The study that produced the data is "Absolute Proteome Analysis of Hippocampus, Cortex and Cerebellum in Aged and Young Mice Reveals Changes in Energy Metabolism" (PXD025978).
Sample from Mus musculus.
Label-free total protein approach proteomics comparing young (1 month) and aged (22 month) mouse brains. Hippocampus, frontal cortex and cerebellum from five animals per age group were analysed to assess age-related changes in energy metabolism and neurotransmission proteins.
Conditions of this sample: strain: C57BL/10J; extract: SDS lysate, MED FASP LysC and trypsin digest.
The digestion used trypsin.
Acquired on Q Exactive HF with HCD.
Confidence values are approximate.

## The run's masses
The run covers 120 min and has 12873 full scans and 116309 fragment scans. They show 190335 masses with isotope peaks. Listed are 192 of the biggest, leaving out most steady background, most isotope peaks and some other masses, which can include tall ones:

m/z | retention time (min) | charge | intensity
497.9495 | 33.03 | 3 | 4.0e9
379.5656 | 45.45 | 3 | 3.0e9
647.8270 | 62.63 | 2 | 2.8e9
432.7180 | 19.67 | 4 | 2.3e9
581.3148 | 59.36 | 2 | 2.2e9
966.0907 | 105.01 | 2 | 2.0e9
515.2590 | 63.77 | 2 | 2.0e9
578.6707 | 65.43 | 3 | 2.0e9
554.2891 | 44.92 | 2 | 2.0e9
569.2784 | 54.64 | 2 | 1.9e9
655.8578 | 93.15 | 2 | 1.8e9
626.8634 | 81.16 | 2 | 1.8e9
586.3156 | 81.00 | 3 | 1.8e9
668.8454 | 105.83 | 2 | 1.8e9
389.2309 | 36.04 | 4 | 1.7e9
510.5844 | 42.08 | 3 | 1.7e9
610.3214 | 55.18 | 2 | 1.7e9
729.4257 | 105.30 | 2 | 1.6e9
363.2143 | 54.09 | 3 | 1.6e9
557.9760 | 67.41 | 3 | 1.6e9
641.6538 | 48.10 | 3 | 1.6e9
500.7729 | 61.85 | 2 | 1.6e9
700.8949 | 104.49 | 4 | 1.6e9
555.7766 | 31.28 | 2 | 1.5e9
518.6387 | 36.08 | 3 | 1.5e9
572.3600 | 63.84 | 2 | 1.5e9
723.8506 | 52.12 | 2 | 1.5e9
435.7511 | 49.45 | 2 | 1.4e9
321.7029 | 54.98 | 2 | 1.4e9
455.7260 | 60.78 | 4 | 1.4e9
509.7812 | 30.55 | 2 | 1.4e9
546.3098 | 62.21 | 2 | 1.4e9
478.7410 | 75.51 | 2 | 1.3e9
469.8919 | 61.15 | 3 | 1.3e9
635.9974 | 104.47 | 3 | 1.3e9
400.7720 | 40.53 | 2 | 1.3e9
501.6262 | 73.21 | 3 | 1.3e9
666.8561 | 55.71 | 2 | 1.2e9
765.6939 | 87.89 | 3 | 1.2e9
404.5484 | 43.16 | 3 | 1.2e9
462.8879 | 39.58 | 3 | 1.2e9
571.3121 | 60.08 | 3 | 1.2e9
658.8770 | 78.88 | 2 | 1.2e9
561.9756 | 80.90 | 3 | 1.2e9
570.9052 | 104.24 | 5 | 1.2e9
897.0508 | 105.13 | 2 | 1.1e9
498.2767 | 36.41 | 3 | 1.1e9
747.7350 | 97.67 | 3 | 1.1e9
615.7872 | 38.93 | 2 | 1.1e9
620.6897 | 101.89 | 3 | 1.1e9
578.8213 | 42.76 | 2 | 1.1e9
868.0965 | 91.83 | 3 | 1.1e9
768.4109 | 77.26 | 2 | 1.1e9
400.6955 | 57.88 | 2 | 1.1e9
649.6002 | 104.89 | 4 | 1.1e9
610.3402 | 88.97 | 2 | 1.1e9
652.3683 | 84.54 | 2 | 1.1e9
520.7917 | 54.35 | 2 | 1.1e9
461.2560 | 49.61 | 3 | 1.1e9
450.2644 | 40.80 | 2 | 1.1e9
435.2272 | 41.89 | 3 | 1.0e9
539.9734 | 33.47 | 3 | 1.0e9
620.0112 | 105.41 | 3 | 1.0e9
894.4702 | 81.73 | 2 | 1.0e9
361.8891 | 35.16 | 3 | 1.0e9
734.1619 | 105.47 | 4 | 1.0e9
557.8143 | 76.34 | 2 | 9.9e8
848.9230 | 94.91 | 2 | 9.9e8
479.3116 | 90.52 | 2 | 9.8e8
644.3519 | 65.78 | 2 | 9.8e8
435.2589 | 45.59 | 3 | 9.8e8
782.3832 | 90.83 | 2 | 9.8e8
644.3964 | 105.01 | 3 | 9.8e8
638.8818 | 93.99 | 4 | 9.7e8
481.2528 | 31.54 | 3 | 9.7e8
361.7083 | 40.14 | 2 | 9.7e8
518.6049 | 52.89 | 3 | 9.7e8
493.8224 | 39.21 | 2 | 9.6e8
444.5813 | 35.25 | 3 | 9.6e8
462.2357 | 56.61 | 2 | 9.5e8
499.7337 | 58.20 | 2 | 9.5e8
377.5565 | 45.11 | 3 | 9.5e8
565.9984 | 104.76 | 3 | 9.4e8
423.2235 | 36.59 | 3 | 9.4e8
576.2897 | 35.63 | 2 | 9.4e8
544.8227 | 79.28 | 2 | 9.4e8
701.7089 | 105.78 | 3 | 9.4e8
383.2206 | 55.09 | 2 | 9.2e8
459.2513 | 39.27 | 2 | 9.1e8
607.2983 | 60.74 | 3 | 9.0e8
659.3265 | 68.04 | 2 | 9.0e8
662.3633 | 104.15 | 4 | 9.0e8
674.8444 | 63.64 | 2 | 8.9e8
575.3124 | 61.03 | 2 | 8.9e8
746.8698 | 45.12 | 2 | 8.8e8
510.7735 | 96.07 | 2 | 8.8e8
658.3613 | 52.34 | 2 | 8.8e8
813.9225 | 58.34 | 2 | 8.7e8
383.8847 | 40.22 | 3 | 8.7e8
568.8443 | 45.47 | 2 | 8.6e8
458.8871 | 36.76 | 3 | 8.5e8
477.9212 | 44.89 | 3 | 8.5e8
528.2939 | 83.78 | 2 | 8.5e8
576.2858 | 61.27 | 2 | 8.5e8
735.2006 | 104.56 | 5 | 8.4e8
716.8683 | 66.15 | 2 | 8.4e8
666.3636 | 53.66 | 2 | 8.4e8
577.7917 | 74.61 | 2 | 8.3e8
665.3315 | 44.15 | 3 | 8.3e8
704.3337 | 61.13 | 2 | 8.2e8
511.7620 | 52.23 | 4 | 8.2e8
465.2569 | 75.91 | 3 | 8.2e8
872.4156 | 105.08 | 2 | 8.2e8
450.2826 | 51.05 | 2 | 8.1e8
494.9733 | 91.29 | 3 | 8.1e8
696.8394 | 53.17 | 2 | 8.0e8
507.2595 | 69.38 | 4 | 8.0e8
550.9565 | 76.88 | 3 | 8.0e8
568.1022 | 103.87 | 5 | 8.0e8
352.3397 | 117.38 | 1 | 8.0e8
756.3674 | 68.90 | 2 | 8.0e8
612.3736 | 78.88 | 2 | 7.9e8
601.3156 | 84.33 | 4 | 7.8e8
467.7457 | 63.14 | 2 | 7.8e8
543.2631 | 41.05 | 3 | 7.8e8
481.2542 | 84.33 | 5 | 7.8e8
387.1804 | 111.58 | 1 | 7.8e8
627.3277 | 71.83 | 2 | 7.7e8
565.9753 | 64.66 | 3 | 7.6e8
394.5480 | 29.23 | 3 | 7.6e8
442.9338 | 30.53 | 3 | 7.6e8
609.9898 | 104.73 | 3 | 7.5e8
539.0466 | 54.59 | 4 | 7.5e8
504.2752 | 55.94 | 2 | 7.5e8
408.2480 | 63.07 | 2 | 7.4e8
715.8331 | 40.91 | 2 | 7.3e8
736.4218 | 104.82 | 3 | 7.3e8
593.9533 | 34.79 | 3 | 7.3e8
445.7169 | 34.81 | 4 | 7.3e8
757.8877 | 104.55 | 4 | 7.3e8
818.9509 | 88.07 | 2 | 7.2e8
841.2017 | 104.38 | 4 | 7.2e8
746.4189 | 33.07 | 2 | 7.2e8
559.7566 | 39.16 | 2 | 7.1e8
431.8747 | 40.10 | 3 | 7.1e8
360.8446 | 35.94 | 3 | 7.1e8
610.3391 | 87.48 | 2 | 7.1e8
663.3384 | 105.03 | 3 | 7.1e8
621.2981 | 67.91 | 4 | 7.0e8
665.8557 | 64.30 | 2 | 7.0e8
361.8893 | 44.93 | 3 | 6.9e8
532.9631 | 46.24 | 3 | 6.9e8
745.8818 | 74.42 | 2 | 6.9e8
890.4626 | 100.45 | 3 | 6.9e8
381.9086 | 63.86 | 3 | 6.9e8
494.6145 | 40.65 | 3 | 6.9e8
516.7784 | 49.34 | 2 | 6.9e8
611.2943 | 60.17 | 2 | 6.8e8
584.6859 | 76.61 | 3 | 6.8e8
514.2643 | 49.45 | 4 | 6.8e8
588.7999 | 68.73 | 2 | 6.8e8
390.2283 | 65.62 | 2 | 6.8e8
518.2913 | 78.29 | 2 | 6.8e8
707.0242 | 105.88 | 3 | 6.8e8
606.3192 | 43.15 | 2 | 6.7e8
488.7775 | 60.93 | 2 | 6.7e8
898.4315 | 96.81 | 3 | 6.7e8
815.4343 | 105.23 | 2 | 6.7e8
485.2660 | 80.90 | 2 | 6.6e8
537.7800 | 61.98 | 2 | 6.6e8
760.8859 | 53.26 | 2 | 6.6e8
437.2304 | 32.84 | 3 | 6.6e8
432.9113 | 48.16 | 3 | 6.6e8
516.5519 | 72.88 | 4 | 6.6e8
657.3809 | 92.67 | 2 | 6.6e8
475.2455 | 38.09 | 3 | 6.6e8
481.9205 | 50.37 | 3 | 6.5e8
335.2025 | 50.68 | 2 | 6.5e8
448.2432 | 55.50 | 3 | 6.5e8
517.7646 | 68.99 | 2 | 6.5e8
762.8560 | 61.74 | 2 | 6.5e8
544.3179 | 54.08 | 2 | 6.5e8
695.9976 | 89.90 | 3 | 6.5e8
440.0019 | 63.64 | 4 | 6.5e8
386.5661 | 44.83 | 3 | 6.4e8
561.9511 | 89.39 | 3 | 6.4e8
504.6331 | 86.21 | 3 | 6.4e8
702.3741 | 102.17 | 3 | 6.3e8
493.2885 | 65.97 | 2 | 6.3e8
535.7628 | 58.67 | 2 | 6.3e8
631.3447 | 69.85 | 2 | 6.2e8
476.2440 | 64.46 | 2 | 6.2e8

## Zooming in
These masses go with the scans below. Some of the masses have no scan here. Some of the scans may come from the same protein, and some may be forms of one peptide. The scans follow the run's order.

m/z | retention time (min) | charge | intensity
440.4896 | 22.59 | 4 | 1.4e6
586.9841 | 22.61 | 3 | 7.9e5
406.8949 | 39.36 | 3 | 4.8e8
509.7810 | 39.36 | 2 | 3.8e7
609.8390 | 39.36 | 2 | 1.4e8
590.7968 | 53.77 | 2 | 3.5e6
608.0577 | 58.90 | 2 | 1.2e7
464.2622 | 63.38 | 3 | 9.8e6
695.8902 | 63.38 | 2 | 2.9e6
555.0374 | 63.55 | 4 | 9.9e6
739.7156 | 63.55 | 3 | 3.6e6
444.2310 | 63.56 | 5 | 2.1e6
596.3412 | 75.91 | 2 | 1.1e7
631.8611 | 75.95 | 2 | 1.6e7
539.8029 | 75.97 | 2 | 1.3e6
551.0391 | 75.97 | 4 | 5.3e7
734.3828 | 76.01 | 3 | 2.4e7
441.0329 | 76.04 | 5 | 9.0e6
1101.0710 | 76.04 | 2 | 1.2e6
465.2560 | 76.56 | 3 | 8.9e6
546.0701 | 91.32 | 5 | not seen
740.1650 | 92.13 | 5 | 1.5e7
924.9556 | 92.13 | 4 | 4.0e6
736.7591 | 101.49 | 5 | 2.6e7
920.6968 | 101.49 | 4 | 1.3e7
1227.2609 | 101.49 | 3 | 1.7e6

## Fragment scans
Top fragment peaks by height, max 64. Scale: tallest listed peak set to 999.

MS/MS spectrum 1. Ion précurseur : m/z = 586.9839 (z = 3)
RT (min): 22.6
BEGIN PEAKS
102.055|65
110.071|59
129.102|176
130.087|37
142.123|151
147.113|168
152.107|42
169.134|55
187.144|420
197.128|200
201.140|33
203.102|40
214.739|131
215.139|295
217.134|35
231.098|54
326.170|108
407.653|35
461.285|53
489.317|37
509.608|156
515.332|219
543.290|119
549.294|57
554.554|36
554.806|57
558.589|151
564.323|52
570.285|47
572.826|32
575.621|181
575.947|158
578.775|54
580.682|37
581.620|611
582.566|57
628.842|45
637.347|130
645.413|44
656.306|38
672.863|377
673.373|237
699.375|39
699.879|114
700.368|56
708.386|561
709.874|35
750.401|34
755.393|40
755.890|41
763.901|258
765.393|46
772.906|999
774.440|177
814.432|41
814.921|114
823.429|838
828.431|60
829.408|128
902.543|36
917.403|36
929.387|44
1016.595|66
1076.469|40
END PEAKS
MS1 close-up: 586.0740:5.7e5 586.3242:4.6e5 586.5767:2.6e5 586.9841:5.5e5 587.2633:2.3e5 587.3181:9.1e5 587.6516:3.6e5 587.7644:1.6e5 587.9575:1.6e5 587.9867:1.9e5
Assigned peaks: 102.055 is imm(E) | 129.102 is y1-H2O | 130.087 is y1-NH3 | 147.113 is y1 | 187.144 is a2 | 197.128 is b2-H2O | 203.102 is internal-TE-CO | 215.139 is b2 | 231.098 is internal-TE | 326.170 is b3-H2O | 461.285 is y4 | 572.826 is y10^2 | 628.842 is y11-NH3^2 | 637.347 is y11^2 | 672.863 is y12^2 | 699.375 is y13-H2O^2 | 699.879 is y13-NH3^2 | 708.386 is y13^2 | 763.901 is y14-H2O^2 | 772.906 is y14^2 | 774.440 is y7 | 814.432 is y15-H2O^2 | 814.921 is y15-NH3^2 | 823.429 is y15^2 | 902.543 is y8 | 1016.595 is y9
Leading candidate: LTEAAEQNKEAIRSAK (prob. 99%)
From: Neurofilament medium polypeptide (Nefm, P08553)

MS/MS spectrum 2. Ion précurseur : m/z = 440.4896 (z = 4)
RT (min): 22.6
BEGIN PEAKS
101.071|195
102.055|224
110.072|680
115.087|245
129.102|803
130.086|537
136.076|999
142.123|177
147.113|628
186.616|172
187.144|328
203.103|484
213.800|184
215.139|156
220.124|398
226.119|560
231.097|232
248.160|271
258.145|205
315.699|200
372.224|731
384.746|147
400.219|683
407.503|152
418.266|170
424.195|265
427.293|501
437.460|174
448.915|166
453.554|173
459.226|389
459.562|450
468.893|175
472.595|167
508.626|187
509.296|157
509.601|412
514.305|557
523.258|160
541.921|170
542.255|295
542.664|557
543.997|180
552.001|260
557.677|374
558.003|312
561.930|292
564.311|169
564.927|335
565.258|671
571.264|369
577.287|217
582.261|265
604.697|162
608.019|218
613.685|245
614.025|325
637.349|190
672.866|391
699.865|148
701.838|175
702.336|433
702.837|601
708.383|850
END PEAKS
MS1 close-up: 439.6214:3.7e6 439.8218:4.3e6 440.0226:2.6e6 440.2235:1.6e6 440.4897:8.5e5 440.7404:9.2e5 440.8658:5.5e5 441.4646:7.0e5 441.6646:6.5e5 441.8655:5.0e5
The same neutral mass as scan 1, at another charge and at about the same time. Shared peaks include scan 1's b2, y1, y11^2, y12^2 and y13^2.
Assigned peaks: 101.071 is imm(Q) | 102.055 is imm(E) | 129.102 is y1-H2O | 130.086 is y1-NH3 | 147.113 is y1 | 187.144 is a2 | 215.139 is b2 | 448.915 is y12^3 | 472.595 is y13^3 | 564.311 is y10-NH3^2 | 637.349 is y11^2 | 672.866 is y12^2 | 699.865 is y13-NH3^2 | 708.383 is y13^2
Leading candidate: LTEAAEQNKEAIRSAK (prob. 90%)
From: Neurofilament medium polypeptide (Nefm, P08553)

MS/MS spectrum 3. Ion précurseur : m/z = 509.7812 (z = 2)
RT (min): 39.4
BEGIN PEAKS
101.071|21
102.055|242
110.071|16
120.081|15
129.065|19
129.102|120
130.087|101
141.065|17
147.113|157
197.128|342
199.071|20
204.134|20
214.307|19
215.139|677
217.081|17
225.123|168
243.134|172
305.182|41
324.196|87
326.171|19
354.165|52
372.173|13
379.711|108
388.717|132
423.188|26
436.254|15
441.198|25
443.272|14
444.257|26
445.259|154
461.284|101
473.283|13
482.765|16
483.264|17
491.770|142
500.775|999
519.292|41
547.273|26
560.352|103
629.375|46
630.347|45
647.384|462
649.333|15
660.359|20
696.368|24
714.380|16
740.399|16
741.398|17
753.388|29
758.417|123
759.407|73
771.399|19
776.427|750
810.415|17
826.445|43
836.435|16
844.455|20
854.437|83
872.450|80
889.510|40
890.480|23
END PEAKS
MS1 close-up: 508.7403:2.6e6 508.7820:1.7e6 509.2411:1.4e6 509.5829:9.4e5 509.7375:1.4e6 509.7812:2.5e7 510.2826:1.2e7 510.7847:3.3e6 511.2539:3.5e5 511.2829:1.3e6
Assigned peaks: 102.055 is a1 | 129.102 is y1-H2O | 130.087 is y1-NH3 | 147.113 is y1 | 199.071 is internal-ES-H2O | 215.139 is a2 | 217.081 is internal-ES | 225.123 is b2-H2O | 243.134 is b2 | 305.182 is y3 | 324.196 is y6^2 | 354.165 is b3-H2O | 372.173 is b3 | 379.711 is y7-H2O^2 | 388.717 is y7^2 | 436.254 is y8-H2O^2 | 441.198 is b4-H2O | 443.272 is y4-H2O | 444.257 is y4-NH3 | 445.259 is y8^2 | 461.284 is y4 | 500.775 is parent-H2O^2 | 560.352 is y5 | 629.375 is y6-H2O | 647.384 is y6 | 696.368 is b6-H2O | 714.380 is b6 | 753.388 is b7-H2O | 758.417 is y7-H2O | 759.407 is y7-NH3 | 771.399 is b7 | 776.427 is y7 | 844.455 is a8 | 854.437 is b8-H2O | 872.450 is b8 | 889.510 is y8
Leading candidate: ELESVRGTK (prob. 99%)
From: Neurofilament medium polypeptide (Nefm, P08553)

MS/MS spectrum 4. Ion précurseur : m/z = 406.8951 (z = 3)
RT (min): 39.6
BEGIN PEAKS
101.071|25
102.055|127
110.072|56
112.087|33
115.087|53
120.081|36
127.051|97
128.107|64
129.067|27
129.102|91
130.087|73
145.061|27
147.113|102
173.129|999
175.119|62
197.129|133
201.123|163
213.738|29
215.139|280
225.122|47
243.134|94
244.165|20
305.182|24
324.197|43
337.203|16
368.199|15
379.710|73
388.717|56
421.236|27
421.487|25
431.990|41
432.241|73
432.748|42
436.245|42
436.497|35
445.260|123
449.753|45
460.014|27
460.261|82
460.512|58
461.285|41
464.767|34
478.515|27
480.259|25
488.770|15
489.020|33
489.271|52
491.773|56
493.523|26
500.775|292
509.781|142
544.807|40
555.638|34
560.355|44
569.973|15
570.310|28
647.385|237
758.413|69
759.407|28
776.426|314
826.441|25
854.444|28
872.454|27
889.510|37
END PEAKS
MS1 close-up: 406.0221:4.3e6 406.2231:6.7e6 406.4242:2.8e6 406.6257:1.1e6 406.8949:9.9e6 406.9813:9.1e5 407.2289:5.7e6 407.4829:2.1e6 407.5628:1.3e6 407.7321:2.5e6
Compared with scan 3, this peptide measures about 200.12 Da heavier. The two peak together, so the shorter may have broken off the longer in the ion source. Recurring here: that scan's y4, y5, y6, y6^2, y7, y7^2, y8 and y8^2.
Assigned peaks: 102.055 is imm(E) | 112.087 is imm(R-NH3) | 129.102 is y1-H2O | 130.087 is y1-NH3 | 147.113 is y1 | 173.129 is a2 | 201.123 is b2 | 215.139 is internal-IE-CO | 225.122 is internal-IE-H2O | 243.134 is internal-IE | 305.182 is y3 | 324.197 is y6^2 | 379.710 is y7-H2O^2 | 388.717 is y7^2 | 445.260 is y8^2 | 461.285 is y4 | 500.775 is y9-H2O^2 | 509.781 is y9^2 | 560.355 is y5 | 647.385 is y6 | 758.413 is y7-H2O | 759.407 is y7-NH3 | 776.426 is y7 | 889.510 is y8
Leading candidate: SIELESVRGTK (prob. 99%)
From: Neurofilament medium polypeptide (Nefm, P08553)

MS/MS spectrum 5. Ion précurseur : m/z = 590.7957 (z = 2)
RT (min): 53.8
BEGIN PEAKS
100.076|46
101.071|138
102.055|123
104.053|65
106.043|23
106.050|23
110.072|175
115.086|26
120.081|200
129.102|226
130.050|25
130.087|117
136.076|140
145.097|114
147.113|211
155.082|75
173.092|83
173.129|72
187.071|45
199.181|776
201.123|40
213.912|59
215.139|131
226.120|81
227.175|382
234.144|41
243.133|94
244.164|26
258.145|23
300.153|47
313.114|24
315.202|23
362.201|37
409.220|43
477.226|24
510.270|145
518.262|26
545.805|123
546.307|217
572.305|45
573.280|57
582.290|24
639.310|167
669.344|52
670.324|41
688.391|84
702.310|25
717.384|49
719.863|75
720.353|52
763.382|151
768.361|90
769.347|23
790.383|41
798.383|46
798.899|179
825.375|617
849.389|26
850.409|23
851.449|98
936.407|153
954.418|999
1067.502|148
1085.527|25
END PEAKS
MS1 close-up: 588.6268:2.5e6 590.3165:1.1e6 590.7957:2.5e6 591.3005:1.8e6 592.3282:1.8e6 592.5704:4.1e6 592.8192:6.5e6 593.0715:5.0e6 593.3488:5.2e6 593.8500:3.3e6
Assigned peaks: 102.055 is imm(E) | 106.050 is y1 | 120.081 is imm(F) | 187.071 is internal-EG | 199.181 is a2 | 215.139 is internal-LE-CO | 227.175 is b2 | 243.133 is internal-LE | 300.153 is internal-LEG | 409.220 is y3 | 510.270 is y4 | 582.290 is parent-NH3^2 | 639.310 is y5 | 768.361 is y6 | 825.375 is y7 | 936.407 is y8-H2O | 954.418 is y8 | 1067.502 is y9
Leading candidate: LLEGEETRFS (prob. 99%)
From: Neurofilament medium polypeptide (Nefm, P08553) (or a close relative)

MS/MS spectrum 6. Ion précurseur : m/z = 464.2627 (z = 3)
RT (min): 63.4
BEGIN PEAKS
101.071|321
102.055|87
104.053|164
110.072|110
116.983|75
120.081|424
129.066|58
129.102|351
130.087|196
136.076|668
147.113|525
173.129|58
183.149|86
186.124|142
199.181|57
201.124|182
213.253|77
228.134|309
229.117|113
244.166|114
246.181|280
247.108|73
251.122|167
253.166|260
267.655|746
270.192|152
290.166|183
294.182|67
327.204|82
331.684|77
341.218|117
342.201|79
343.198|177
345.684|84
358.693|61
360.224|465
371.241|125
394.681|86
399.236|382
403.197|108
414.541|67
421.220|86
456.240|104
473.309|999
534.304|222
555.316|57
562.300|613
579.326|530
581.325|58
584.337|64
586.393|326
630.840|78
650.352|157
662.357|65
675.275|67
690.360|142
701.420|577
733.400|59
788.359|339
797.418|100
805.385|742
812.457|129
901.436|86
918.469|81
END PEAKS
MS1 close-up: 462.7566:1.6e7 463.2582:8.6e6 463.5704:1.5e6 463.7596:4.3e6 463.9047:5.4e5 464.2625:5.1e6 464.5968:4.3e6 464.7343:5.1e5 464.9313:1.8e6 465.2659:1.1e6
Assigned peaks: 101.071 is imm(Q) | 102.055 is imm(E) | 129.102 is y1-H2O | 130.087 is y1-NH3 | 136.076 is imm(Y) | 147.113 is y1 | 201.124 is internal-DL-CO | 228.134 is internal-LN | 229.117 is internal-DL | 246.181 is y2 | 253.166 is b2-NH3 | 270.192 is b2 | 327.204 is internal-LNV | 341.218 is internal-LLN | 342.201 is internal-DLL | 343.198 is y3-NH3 | 345.684 is b5^2 | 360.224 is y3 | 371.241 is a3 | 394.681 is b6-NH3^2 | 399.236 is b3 | 403.197 is b6^2 | 473.309 is y4 | 534.304 is a4 | 562.300 is b4 | 586.393 is y5 | 630.840 is y10-NH3^2 | 690.360 is b5 | 701.420 is y6 | 788.359 is b6-NH3 | 805.385 is b6 | 812.457 is y7-NH3 | 901.436 is b7-NH3 | 918.469 is b7
Leading candidate: LREYQDLLNVK (prob. 99%)
From: Neurofilament medium polypeptide (Nefm, P08553) (or a close relative)

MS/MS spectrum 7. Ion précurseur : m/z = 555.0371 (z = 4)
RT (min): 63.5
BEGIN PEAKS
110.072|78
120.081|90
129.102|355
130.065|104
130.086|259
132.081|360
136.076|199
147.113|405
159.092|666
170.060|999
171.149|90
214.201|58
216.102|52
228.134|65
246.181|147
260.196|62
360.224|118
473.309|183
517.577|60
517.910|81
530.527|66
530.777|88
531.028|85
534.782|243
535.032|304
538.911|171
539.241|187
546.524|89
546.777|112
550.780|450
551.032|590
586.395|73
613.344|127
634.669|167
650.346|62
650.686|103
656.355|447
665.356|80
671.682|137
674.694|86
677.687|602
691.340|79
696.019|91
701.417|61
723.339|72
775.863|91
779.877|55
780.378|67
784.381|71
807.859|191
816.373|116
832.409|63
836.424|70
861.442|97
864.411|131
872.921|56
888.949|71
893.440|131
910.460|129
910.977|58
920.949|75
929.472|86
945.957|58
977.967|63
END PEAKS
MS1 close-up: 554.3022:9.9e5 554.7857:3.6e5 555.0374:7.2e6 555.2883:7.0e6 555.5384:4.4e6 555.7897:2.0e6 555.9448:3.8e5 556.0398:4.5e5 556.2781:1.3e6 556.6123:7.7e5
Compared with scan 6, the neutral mass is about 826.35 Da heavier. Shared peaks include scan 6's y1, y2, y3, y4, y5 and y6. Moved by the same mass, divided by the ion's charge: that scan's b6^2 to 816.373 (b12^2 here).
Assigned peaks: 110.072 is imm(H) | 129.102 is y1-H2O | 130.086 is y1-NH3 | 136.076 is imm(Y) | 147.113 is y1 | 159.092 is imm(W) | 246.181 is y2 | 360.224 is y3 | 473.309 is y4 | 550.780 is parent-NH3^4 | 551.032 is parent-NH3^4 M+1 | 586.395 is y5 | 634.669 is y15^3 | 677.687 is y16^3 | 701.417 is y6 | 807.859 is b12-NH3^2 | 816.373 is b12^2 | 872.921 is b13^2 | 920.949 is b14-NH3^2 | 977.967 is b15-NH3^2
Leading candidate: WEM(ox)ARHLREYQDLLNVK (prob. 99%)
From: Neurofilament medium polypeptide (Nefm, P08553)

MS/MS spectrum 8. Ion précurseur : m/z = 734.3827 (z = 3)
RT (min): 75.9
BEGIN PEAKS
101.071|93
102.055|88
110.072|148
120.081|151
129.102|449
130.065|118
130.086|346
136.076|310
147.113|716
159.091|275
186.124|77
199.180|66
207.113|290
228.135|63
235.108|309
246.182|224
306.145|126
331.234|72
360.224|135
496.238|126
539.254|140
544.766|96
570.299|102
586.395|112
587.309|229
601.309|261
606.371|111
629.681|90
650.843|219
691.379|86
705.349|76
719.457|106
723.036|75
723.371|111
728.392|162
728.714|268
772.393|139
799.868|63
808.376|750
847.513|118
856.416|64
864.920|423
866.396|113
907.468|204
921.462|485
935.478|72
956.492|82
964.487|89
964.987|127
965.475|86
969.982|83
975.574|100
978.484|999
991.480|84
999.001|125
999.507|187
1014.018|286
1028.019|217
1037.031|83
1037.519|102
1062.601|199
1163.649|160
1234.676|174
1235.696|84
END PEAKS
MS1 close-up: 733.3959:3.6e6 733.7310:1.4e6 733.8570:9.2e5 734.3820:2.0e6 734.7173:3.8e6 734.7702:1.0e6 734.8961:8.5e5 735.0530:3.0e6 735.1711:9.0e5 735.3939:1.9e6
Compared with scan 7, this peptide measures about 15.99 Da lighter. Shared peaks include that scan's y1, y2, y3 and y5. Moved by the same mass, divided by the ion's charge: scan 7's b12^2 to 808.376, b13^2 to 864.920.
Assigned peaks: 101.071 is imm(Q) | 102.055 is imm(E) | 110.072 is imm(H) | 129.102 is y1-H2O | 130.086 is y1-NH3 | 136.076 is imm(Y) | 147.113 is y1 | 159.091 is imm(W) | 228.135 is internal-LN | 246.182 is y2 | 360.224 is y3 | 586.395 is y5 | 728.714 is parent-NH3^3 | 799.868 is b12-NH3^2 | 808.376 is b12^2 | 864.920 is b13^2 | 921.462 is b14^2 | 978.484 is b15^2 | 1028.019 is b16^2
Leading candidate: WEMARHLREYQDLLNVK (prob. 90%)
From: Neurofilament medium polypeptide (Nefm, P08553)

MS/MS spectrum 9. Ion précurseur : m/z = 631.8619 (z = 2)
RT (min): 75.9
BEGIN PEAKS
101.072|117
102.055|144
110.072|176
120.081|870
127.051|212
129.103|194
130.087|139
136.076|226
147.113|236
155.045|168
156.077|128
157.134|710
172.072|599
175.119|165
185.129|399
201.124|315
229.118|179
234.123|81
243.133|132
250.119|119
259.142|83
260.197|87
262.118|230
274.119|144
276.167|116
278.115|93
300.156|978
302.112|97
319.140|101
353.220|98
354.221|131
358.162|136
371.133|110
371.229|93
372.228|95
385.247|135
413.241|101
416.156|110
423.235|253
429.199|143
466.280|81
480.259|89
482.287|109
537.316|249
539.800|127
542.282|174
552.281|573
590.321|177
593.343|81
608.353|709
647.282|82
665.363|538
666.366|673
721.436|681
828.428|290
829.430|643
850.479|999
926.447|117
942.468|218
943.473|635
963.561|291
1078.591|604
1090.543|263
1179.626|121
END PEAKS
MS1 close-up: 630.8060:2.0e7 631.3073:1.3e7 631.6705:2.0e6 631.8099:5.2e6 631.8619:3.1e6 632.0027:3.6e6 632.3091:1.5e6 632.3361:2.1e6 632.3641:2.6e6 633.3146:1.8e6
Assigned peaks: 102.055 is imm(E) | 129.103 is y1-H2O | 130.087 is y1-NH3 | 136.076 is imm(Y) | 147.113 is y1 | 157.134 is a2 | 185.129 is b2 | 300.156 is b3 | 358.162 is internal-DIE | 385.247 is a4 | 413.241 is b4 | 466.280 is y3 | 482.287 is y8^2 | 537.316 is y4 | 539.800 is y9^2 | 542.282 is b5 | 608.353 is y5 | 721.436 is y6 | 850.479 is y7 | 963.561 is y8 | 1078.591 is y9
Leading candidate: ALDIEIAAYRK (prob. 99%)
From: Neurofilament medium polypeptide (Nefm, P08553) (or a close relative)

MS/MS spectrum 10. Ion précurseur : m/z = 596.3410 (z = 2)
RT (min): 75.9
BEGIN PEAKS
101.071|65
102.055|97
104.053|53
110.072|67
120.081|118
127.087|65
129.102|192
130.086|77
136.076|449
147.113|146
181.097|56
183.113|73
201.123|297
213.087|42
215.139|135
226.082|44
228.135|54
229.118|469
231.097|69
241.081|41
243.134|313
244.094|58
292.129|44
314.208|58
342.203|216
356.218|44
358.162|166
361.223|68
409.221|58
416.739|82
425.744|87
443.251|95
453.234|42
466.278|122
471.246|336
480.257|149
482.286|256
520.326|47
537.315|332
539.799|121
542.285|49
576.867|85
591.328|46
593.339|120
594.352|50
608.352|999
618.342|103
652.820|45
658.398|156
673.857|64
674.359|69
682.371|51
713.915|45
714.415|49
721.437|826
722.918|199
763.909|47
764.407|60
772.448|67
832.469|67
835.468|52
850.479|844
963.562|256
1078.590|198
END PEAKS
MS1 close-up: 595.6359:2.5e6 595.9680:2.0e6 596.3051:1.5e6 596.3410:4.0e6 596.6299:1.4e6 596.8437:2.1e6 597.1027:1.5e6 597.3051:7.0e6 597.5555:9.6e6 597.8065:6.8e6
Against scan 9, the neutral mass is about 71.04 Da lighter. The peaks in common include that scan's y4, y5, y6, y7, y8, y8^2, y9 and y9^2. Moved by the same mass: that scan's b3 to 229.118 (b2 here), b4 to 342.203 (b3 here), b5 to 471.246 (b4 here).
Assigned peaks: 102.055 is imm(E) | 129.102 is y1-H2O | 130.086 is y1-NH3 | 136.076 is imm(Y) | 147.113 is y1 | 201.123 is a2 | 215.139 is internal-IE-CO | 229.118 is b2 | 243.134 is internal-IE | 314.208 is a3 | 342.203 is b3 | 356.218 is internal-IEI | 358.162 is internal-DIE | 361.223 is y6^2 | 416.739 is y7-H2O^2 | 425.744 is y7^2 | 443.251 is a4 | 453.234 is b4-H2O | 466.278 is y3 | 471.246 is b4 | 482.286 is y8^2 | 537.315 is y4 | 539.799 is y9^2 | 591.328 is y5-NH3 | 608.352 is y5 | 721.437 is y6 | 832.469 is y7-H2O | 850.479 is y7 | 963.562 is y8 | 1078.590 is y9
Leading candidate: LDIEIAAYRK (prob. 99%)
From: Neurofilament medium polypeptide (Nefm, P08553) (or a close relative)

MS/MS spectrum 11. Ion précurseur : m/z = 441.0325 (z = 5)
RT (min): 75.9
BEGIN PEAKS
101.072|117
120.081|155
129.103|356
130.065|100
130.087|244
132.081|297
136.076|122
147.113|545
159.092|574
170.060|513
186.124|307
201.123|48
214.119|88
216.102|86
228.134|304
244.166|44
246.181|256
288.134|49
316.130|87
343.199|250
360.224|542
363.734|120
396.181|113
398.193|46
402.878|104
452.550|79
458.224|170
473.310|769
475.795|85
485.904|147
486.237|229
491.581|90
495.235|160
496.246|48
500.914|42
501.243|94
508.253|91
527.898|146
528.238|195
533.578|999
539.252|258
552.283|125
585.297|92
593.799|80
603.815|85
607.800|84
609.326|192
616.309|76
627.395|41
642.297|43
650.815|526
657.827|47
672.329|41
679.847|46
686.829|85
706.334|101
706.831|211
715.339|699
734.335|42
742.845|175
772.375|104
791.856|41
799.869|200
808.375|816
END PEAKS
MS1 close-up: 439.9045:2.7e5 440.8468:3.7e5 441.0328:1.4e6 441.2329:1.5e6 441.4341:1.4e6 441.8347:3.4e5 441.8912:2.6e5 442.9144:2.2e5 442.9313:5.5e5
The same neutral mass as scan 8, in a different charge state and at about the same time. Shared peaks include that scan's b12^2, y1, y2 and y3.
Assigned peaks: 101.072 is imm(Q) | 129.103 is y1-H2O | 130.087 is y1-NH3 | 136.076 is imm(Y) | 147.113 is y1 | 159.092 is imm(W) | 246.181 is y2 | 288.134 is a2 | 316.130 is b2 | 343.199 is y3-NH3 | 360.224 is y3 | 458.224 is b10^3 | 473.310 is y4 | 496.246 is internal-MARH | 500.914 is b11^3 | 539.252 is b12^3 | 686.829 is b10^2 | 799.869 is b12-NH3^2 | 808.375 is b12^2
Leading candidate: WEMARHLREYQDLLNVK (prob. 99%)
From: Neurofilament medium polypeptide (Nefm, P08553)

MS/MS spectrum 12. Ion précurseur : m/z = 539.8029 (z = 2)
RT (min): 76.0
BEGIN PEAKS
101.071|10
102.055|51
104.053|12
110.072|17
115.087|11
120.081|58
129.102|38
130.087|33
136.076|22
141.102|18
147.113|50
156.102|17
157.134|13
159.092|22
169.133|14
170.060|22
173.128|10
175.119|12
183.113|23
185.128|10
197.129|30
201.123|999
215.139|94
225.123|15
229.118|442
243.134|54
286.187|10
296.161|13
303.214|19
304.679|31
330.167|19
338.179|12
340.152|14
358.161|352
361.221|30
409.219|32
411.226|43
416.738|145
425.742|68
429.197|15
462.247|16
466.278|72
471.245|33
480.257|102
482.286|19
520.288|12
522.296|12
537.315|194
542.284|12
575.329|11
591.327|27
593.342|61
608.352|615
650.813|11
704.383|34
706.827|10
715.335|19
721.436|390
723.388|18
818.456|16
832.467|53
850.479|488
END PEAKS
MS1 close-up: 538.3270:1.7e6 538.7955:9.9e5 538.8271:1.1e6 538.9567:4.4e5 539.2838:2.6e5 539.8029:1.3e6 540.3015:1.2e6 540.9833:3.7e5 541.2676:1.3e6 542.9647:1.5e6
Against scan 10, this peptide measures about 113.08 Da lighter. Shared peaks include scan 10's y3, y4, y5, y6, y6^2, y7, y7^2 and y8^2. Shifted by that mass: that scan's b4 to 358.161 (b3 here).
Assigned peaks: 102.055 is imm(E) | 129.102 is y1-H2O | 130.087 is y1-NH3 | 136.076 is imm(Y) | 147.113 is y1 | 157.134 is internal-IA-CO | 185.128 is internal-IA | 201.123 is a2 | 215.139 is internal-IE-CO | 225.123 is internal-IE-H2O | 229.118 is b2 | 243.134 is internal-IE | 286.187 is y2-NH3 | 303.214 is y2 | 304.679 is y5^2 | 330.167 is a3 | 340.152 is b3-H2O | 358.161 is b3 | 361.221 is y6^2 | 416.738 is y7-H2O^2 | 425.742 is y7^2 | 462.247 is internal-AAYR | 466.278 is y3 | 471.245 is b4 | 482.286 is y8^2 | 520.288 is y4-NH3 | 537.315 is y4 | 542.284 is b5 | 591.327 is y5-NH3 | 608.352 is y5 | 721.436 is y6 | 832.467 is y7-H2O | 850.479 is y7
Leading candidate: DIEIAAYRK (prob. 90%)
From: Neurofilament medium polypeptide (Nefm, P08553) (or a close relative)

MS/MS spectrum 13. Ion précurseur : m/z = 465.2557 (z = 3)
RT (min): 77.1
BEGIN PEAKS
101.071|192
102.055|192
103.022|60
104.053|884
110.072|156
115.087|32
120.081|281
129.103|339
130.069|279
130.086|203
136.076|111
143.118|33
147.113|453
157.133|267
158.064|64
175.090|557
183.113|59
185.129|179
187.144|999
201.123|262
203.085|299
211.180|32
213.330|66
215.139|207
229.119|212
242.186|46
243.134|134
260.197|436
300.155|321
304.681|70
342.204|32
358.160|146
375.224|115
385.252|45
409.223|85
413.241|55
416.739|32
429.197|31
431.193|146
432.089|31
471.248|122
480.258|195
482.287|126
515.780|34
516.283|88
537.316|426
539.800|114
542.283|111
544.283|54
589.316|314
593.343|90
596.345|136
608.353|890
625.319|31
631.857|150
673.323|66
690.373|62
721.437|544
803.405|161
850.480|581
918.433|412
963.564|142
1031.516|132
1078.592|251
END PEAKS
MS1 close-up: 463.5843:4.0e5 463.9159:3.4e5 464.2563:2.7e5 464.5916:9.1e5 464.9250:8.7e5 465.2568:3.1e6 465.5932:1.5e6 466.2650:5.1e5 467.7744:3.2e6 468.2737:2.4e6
Compared with scan 9, the neutral mass is about 131.04 Da heavier. Shared peaks include that scan's y4, y5, y6, y7, y8, y8^2, y9 and y9^2. Moved by the same mass: scan 9's b3 to 431.193 (b4 here), b4 to 544.283 (b5 here), b5 to 673.323 (b6 here).
Assigned peaks: 102.055 is imm(E) | 104.053 is imm(M) | 129.103 is y1-H2O | 130.086 is y1-NH3 | 136.076 is imm(Y) | 147.113 is y1 | 157.133 is internal-AL-CO | 175.090 is a2 | 185.129 is internal-AL | 201.123 is internal-LD-CO | 203.085 is b2 | 215.139 is internal-IE-CO | 229.119 is internal-LD | 243.134 is internal-IE | 300.155 is internal-ALD | 304.681 is y5^2 | 342.204 is internal-LDI | 358.160 is internal-DIE | 413.241 is internal-ALDI | 416.739 is y7-H2O^2 | 431.193 is b4 | 471.248 is internal-LDIE | 482.287 is y8^2 | 516.283 is a5 | 537.316 is y4 | 539.800 is y9^2 | 544.283 is b5 | 596.345 is y10^2 | 608.353 is y5 | 631.857 is y11^2 | 673.323 is b6 | 721.437 is y6 | 850.480 is y7 | 963.564 is y8 | 1078.592 is y9
Leading candidate: MALDIEIAAYRK (prob. 99%)
From: Neurofilament medium polypeptide (Nefm, P08553) (or a close relative)

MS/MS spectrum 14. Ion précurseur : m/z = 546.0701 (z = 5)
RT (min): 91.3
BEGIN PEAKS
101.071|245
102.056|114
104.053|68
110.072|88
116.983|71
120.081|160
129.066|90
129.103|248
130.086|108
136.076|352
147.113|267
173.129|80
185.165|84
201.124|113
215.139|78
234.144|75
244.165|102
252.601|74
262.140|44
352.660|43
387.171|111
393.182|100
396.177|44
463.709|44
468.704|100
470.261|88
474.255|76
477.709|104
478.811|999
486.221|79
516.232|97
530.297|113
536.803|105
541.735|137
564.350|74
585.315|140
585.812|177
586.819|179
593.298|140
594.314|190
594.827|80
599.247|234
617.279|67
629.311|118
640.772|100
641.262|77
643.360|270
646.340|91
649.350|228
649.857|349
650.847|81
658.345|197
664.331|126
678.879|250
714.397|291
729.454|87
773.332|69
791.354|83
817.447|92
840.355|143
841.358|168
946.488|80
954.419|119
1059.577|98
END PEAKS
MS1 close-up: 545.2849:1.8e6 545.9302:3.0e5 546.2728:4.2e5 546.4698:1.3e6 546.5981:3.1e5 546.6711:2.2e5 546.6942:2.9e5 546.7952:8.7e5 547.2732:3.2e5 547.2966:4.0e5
Assigned peaks: 101.071 is imm(Q) | 102.056 is imm(E) | 110.072 is imm(H) | 129.103 is y1-H2O | 130.086 is y1-NH3 | 136.076 is imm(Y) | 147.113 is y1 | 252.601 is b4^2 | 352.660 is b6^2 | 387.171 is b7-H2O^2 | 396.177 is b7^2 | 468.704 is b8-H2O^2 | 477.709 is b8^2 | 486.221 is internal-LENE | 530.297 is y9^2 | 541.735 is b9^2 | 585.315 is y10-H2O^2 | 585.812 is y10-NH3^2 | 594.314 is y10^2 | 599.247 is b10^2 | 617.279 is b5 | 640.772 is b11-H2O^2 | 641.262 is b11-NH3^2 | 649.350 is y11-H2O^2 | 649.857 is y11-H2O^2 M+1 | 658.345 is y11^2 | 773.332 is b7-H2O | 791.354 is b7 | 817.447 is y7 | 946.488 is y8 | 954.419 is b8 | 1059.577 is y9
Leading candidate: HNHDLSSYQDTIQQLENELRGTK (prob. 99%)
From: Neurofilament medium polypeptide (Nefm, P08553)

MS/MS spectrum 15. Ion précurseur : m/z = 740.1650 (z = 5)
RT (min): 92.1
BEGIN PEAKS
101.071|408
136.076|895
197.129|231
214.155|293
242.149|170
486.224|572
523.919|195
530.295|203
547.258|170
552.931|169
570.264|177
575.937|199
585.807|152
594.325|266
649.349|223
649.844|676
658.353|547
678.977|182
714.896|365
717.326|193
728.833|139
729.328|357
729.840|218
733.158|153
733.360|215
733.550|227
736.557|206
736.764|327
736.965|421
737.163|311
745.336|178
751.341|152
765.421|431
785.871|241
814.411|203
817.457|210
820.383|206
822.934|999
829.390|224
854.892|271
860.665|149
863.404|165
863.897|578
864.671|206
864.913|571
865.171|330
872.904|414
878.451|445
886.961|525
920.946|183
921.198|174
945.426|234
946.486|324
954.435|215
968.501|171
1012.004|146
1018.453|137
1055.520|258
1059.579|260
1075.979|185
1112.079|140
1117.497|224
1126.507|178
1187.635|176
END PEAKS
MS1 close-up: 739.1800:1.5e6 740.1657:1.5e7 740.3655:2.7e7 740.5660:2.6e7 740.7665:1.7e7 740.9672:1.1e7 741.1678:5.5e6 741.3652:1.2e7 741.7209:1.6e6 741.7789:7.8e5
Compared with scan 14, this peptide measures about 970.47 Da heavier. Recurring here: scan 14's y7, y8, y9, y9^2, y10^2 and y11^2.
Assigned peaks: 101.071 is a1 | 136.076 is imm(Y) | 214.155 is a2 | 242.149 is b2 | 486.224 is internal-LENE | 530.295 is y9^2 | 585.807 is y10-NH3^2 | 594.325 is y10^2 | 649.349 is y11-H2O^2 | 649.844 is y11-NH3^2 | 658.353 is y11^2 | 714.896 is y12^2 | 728.833 is b12-H2O^2 | 729.328 is b12-NH3^2 | 736.557 is parent-H2O^5 | 736.764 is parent-NH3^5 | 736.965 is parent-NH3^5 M+1 | 737.163 is parent-NH3^5 M+2 | 765.421 is y13^2 | 785.871 is b13-NH3^2 | 814.411 is y14-NH3^2 | 817.457 is y7 | 822.934 is y14^2 | 829.390 is b14-NH3^2 | 872.904 is b15-NH3^2 | 878.451 is y15-NH3^2 | 886.961 is y15^2 | 946.486 is y8 | 968.501 is y16^2 | 1012.004 is y17^2 | 1018.453 is b17-NH3^2 | 1055.520 is y18^2 | 1059.579 is y9 | 1075.979 is b18-NH3^2 | 1112.079 is y19^2 | 1126.507 is b19-NH3^2 | 1187.635 is y10
Leading candidate: QLSDIEERHNHDLSSYQDTIQQLENELRGTK (prob. 90%)
From: Neurofilament medium polypeptide (Nefm, P08553)

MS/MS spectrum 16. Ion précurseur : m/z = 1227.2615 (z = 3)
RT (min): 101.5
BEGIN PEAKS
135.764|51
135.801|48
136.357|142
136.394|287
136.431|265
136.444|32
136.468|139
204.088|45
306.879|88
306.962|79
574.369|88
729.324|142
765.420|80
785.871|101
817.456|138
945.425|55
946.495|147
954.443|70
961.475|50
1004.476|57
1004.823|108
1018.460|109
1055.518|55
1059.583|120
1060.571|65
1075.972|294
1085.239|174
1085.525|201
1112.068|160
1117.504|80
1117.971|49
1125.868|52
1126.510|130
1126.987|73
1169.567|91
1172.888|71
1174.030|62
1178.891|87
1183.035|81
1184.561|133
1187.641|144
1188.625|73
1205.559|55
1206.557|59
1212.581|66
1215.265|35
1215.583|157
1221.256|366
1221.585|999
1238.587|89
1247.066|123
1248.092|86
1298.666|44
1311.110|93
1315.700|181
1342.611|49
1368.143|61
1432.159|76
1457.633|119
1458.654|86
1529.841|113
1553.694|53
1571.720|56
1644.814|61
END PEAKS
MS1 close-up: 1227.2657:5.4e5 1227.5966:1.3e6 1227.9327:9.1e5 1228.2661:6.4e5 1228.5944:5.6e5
Relative to scan 15, the neutral mass is about 17.03 Da lighter. Shared peaks include scan 15's y7, y8, y9, y10, y13^2, y18^2 and y19^2.
Assigned peaks: 574.369 is y5 | 729.324 is b12^2 | 765.420 is y13^2 | 785.871 is b13^2 | 817.456 is y7 | 945.425 is b16-H2O^2 | 946.495 is y8 | 954.443 is b8 | 1018.460 is b17^2 | 1055.518 is y18^2 | 1059.583 is y9 | 1075.972 is b18^2 | 1112.068 is y19^2 | 1117.504 is b19-H2O^2 | 1117.971 is b19-NH3^2 | 1126.510 is b19^2 | 1169.567 is y20^2 | 1174.030 is b20-H2O^2 | 1183.035 is b20^2 | 1187.641 is y10 | 1205.559 is b10 | 1206.557 is b10 M+1 | 1221.256 is parent-H2O^3 | 1221.585 is parent-NH3^3 | 1247.066 is b21^2 | 1298.666 is y11-NH3 | 1311.110 is b22^2 | 1315.700 is y11 | 1342.611 is b11 | 1432.159 is b24^2 | 1457.633 is b12 | 1529.841 is y13 | 1553.694 is b26^2
Leading candidate: (pyro)-QLSDIEERHNHDLSSYQDTIQQLENELRGTK (prob. 90%)
From: Neurofilament medium polypeptide (Nefm, P08553)

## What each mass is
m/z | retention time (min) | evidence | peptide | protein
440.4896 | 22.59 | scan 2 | LTEAAEQNKEAIRSAK | Nefm
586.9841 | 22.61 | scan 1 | LTEAAEQNKEAIRSAK | Nefm
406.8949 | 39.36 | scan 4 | SIELESVRGTK | Nefm
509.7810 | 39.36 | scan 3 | ELESVRGTK | Nefm
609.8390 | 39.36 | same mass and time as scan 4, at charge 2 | SIELESVRGTK | Nefm
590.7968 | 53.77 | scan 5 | LLEGEETRFS | Nefm (or a close relative)
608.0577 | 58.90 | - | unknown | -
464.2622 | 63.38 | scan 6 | LREYQDLLNVK | Nefm (or a close relative)
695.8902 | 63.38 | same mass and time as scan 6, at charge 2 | LREYQDLLNVK | Nefm (or a close relative)
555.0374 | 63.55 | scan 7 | WEM(ox)ARHLREYQDLLNVK | Nefm
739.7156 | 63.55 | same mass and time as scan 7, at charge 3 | WEM(ox)ARHLREYQDLLNVK | Nefm
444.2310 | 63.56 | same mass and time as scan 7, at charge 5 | WEM(ox)ARHLREYQDLLNVK | Nefm
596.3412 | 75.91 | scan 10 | LDIEIAAYRK | Nefm (or a close relative)
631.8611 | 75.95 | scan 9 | ALDIEIAAYRK | Nefm (or a close relative)
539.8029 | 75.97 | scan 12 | DIEIAAYRK | Nefm (or a close relative)
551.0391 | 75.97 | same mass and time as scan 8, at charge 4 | WEMARHLREYQDLLNVK | Nefm
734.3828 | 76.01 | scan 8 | WEMARHLREYQDLLNVK | Nefm
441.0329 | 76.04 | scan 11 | WEMARHLREYQDLLNVK | Nefm
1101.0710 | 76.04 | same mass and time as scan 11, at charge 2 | WEMARHLREYQDLLNVK | Nefm
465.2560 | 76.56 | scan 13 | MALDIEIAAYRK | Nefm (or a close relative)
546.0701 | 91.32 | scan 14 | HNHDLSSYQDTIQQLENELRGTK | Nefm
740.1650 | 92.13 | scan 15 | QLSDIEERHNHDLSSYQDTIQQLENELRGTK | Nefm
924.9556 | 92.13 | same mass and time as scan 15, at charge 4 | QLSDIEERHNHDLSSYQDTIQQLENELRGTK | Nefm
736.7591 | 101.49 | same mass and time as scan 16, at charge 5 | (pyro)-QLSDIEERHNHDLSSYQDTIQQLENELRGTK | Nefm
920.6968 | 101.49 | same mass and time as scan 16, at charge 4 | (pyro)-QLSDIEERHNHDLSSYQDTIQQLENELRGTK | Nefm
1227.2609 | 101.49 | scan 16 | (pyro)-QLSDIEERHNHDLSSYQDTIQQLENELRGTK | Nefm

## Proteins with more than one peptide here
- Scans 1, 2, 3, 4, 5, 6, 7, 8, 9, 10, 11, 12, 13, 14, 15 and 16: 12 peptides of Neurofilament medium polypeptide (Nefm, P08553). These scans cover residues 297-312, 326-336 and 342-411 of its 848 residues. 6 of the peptides could also come from a close relative.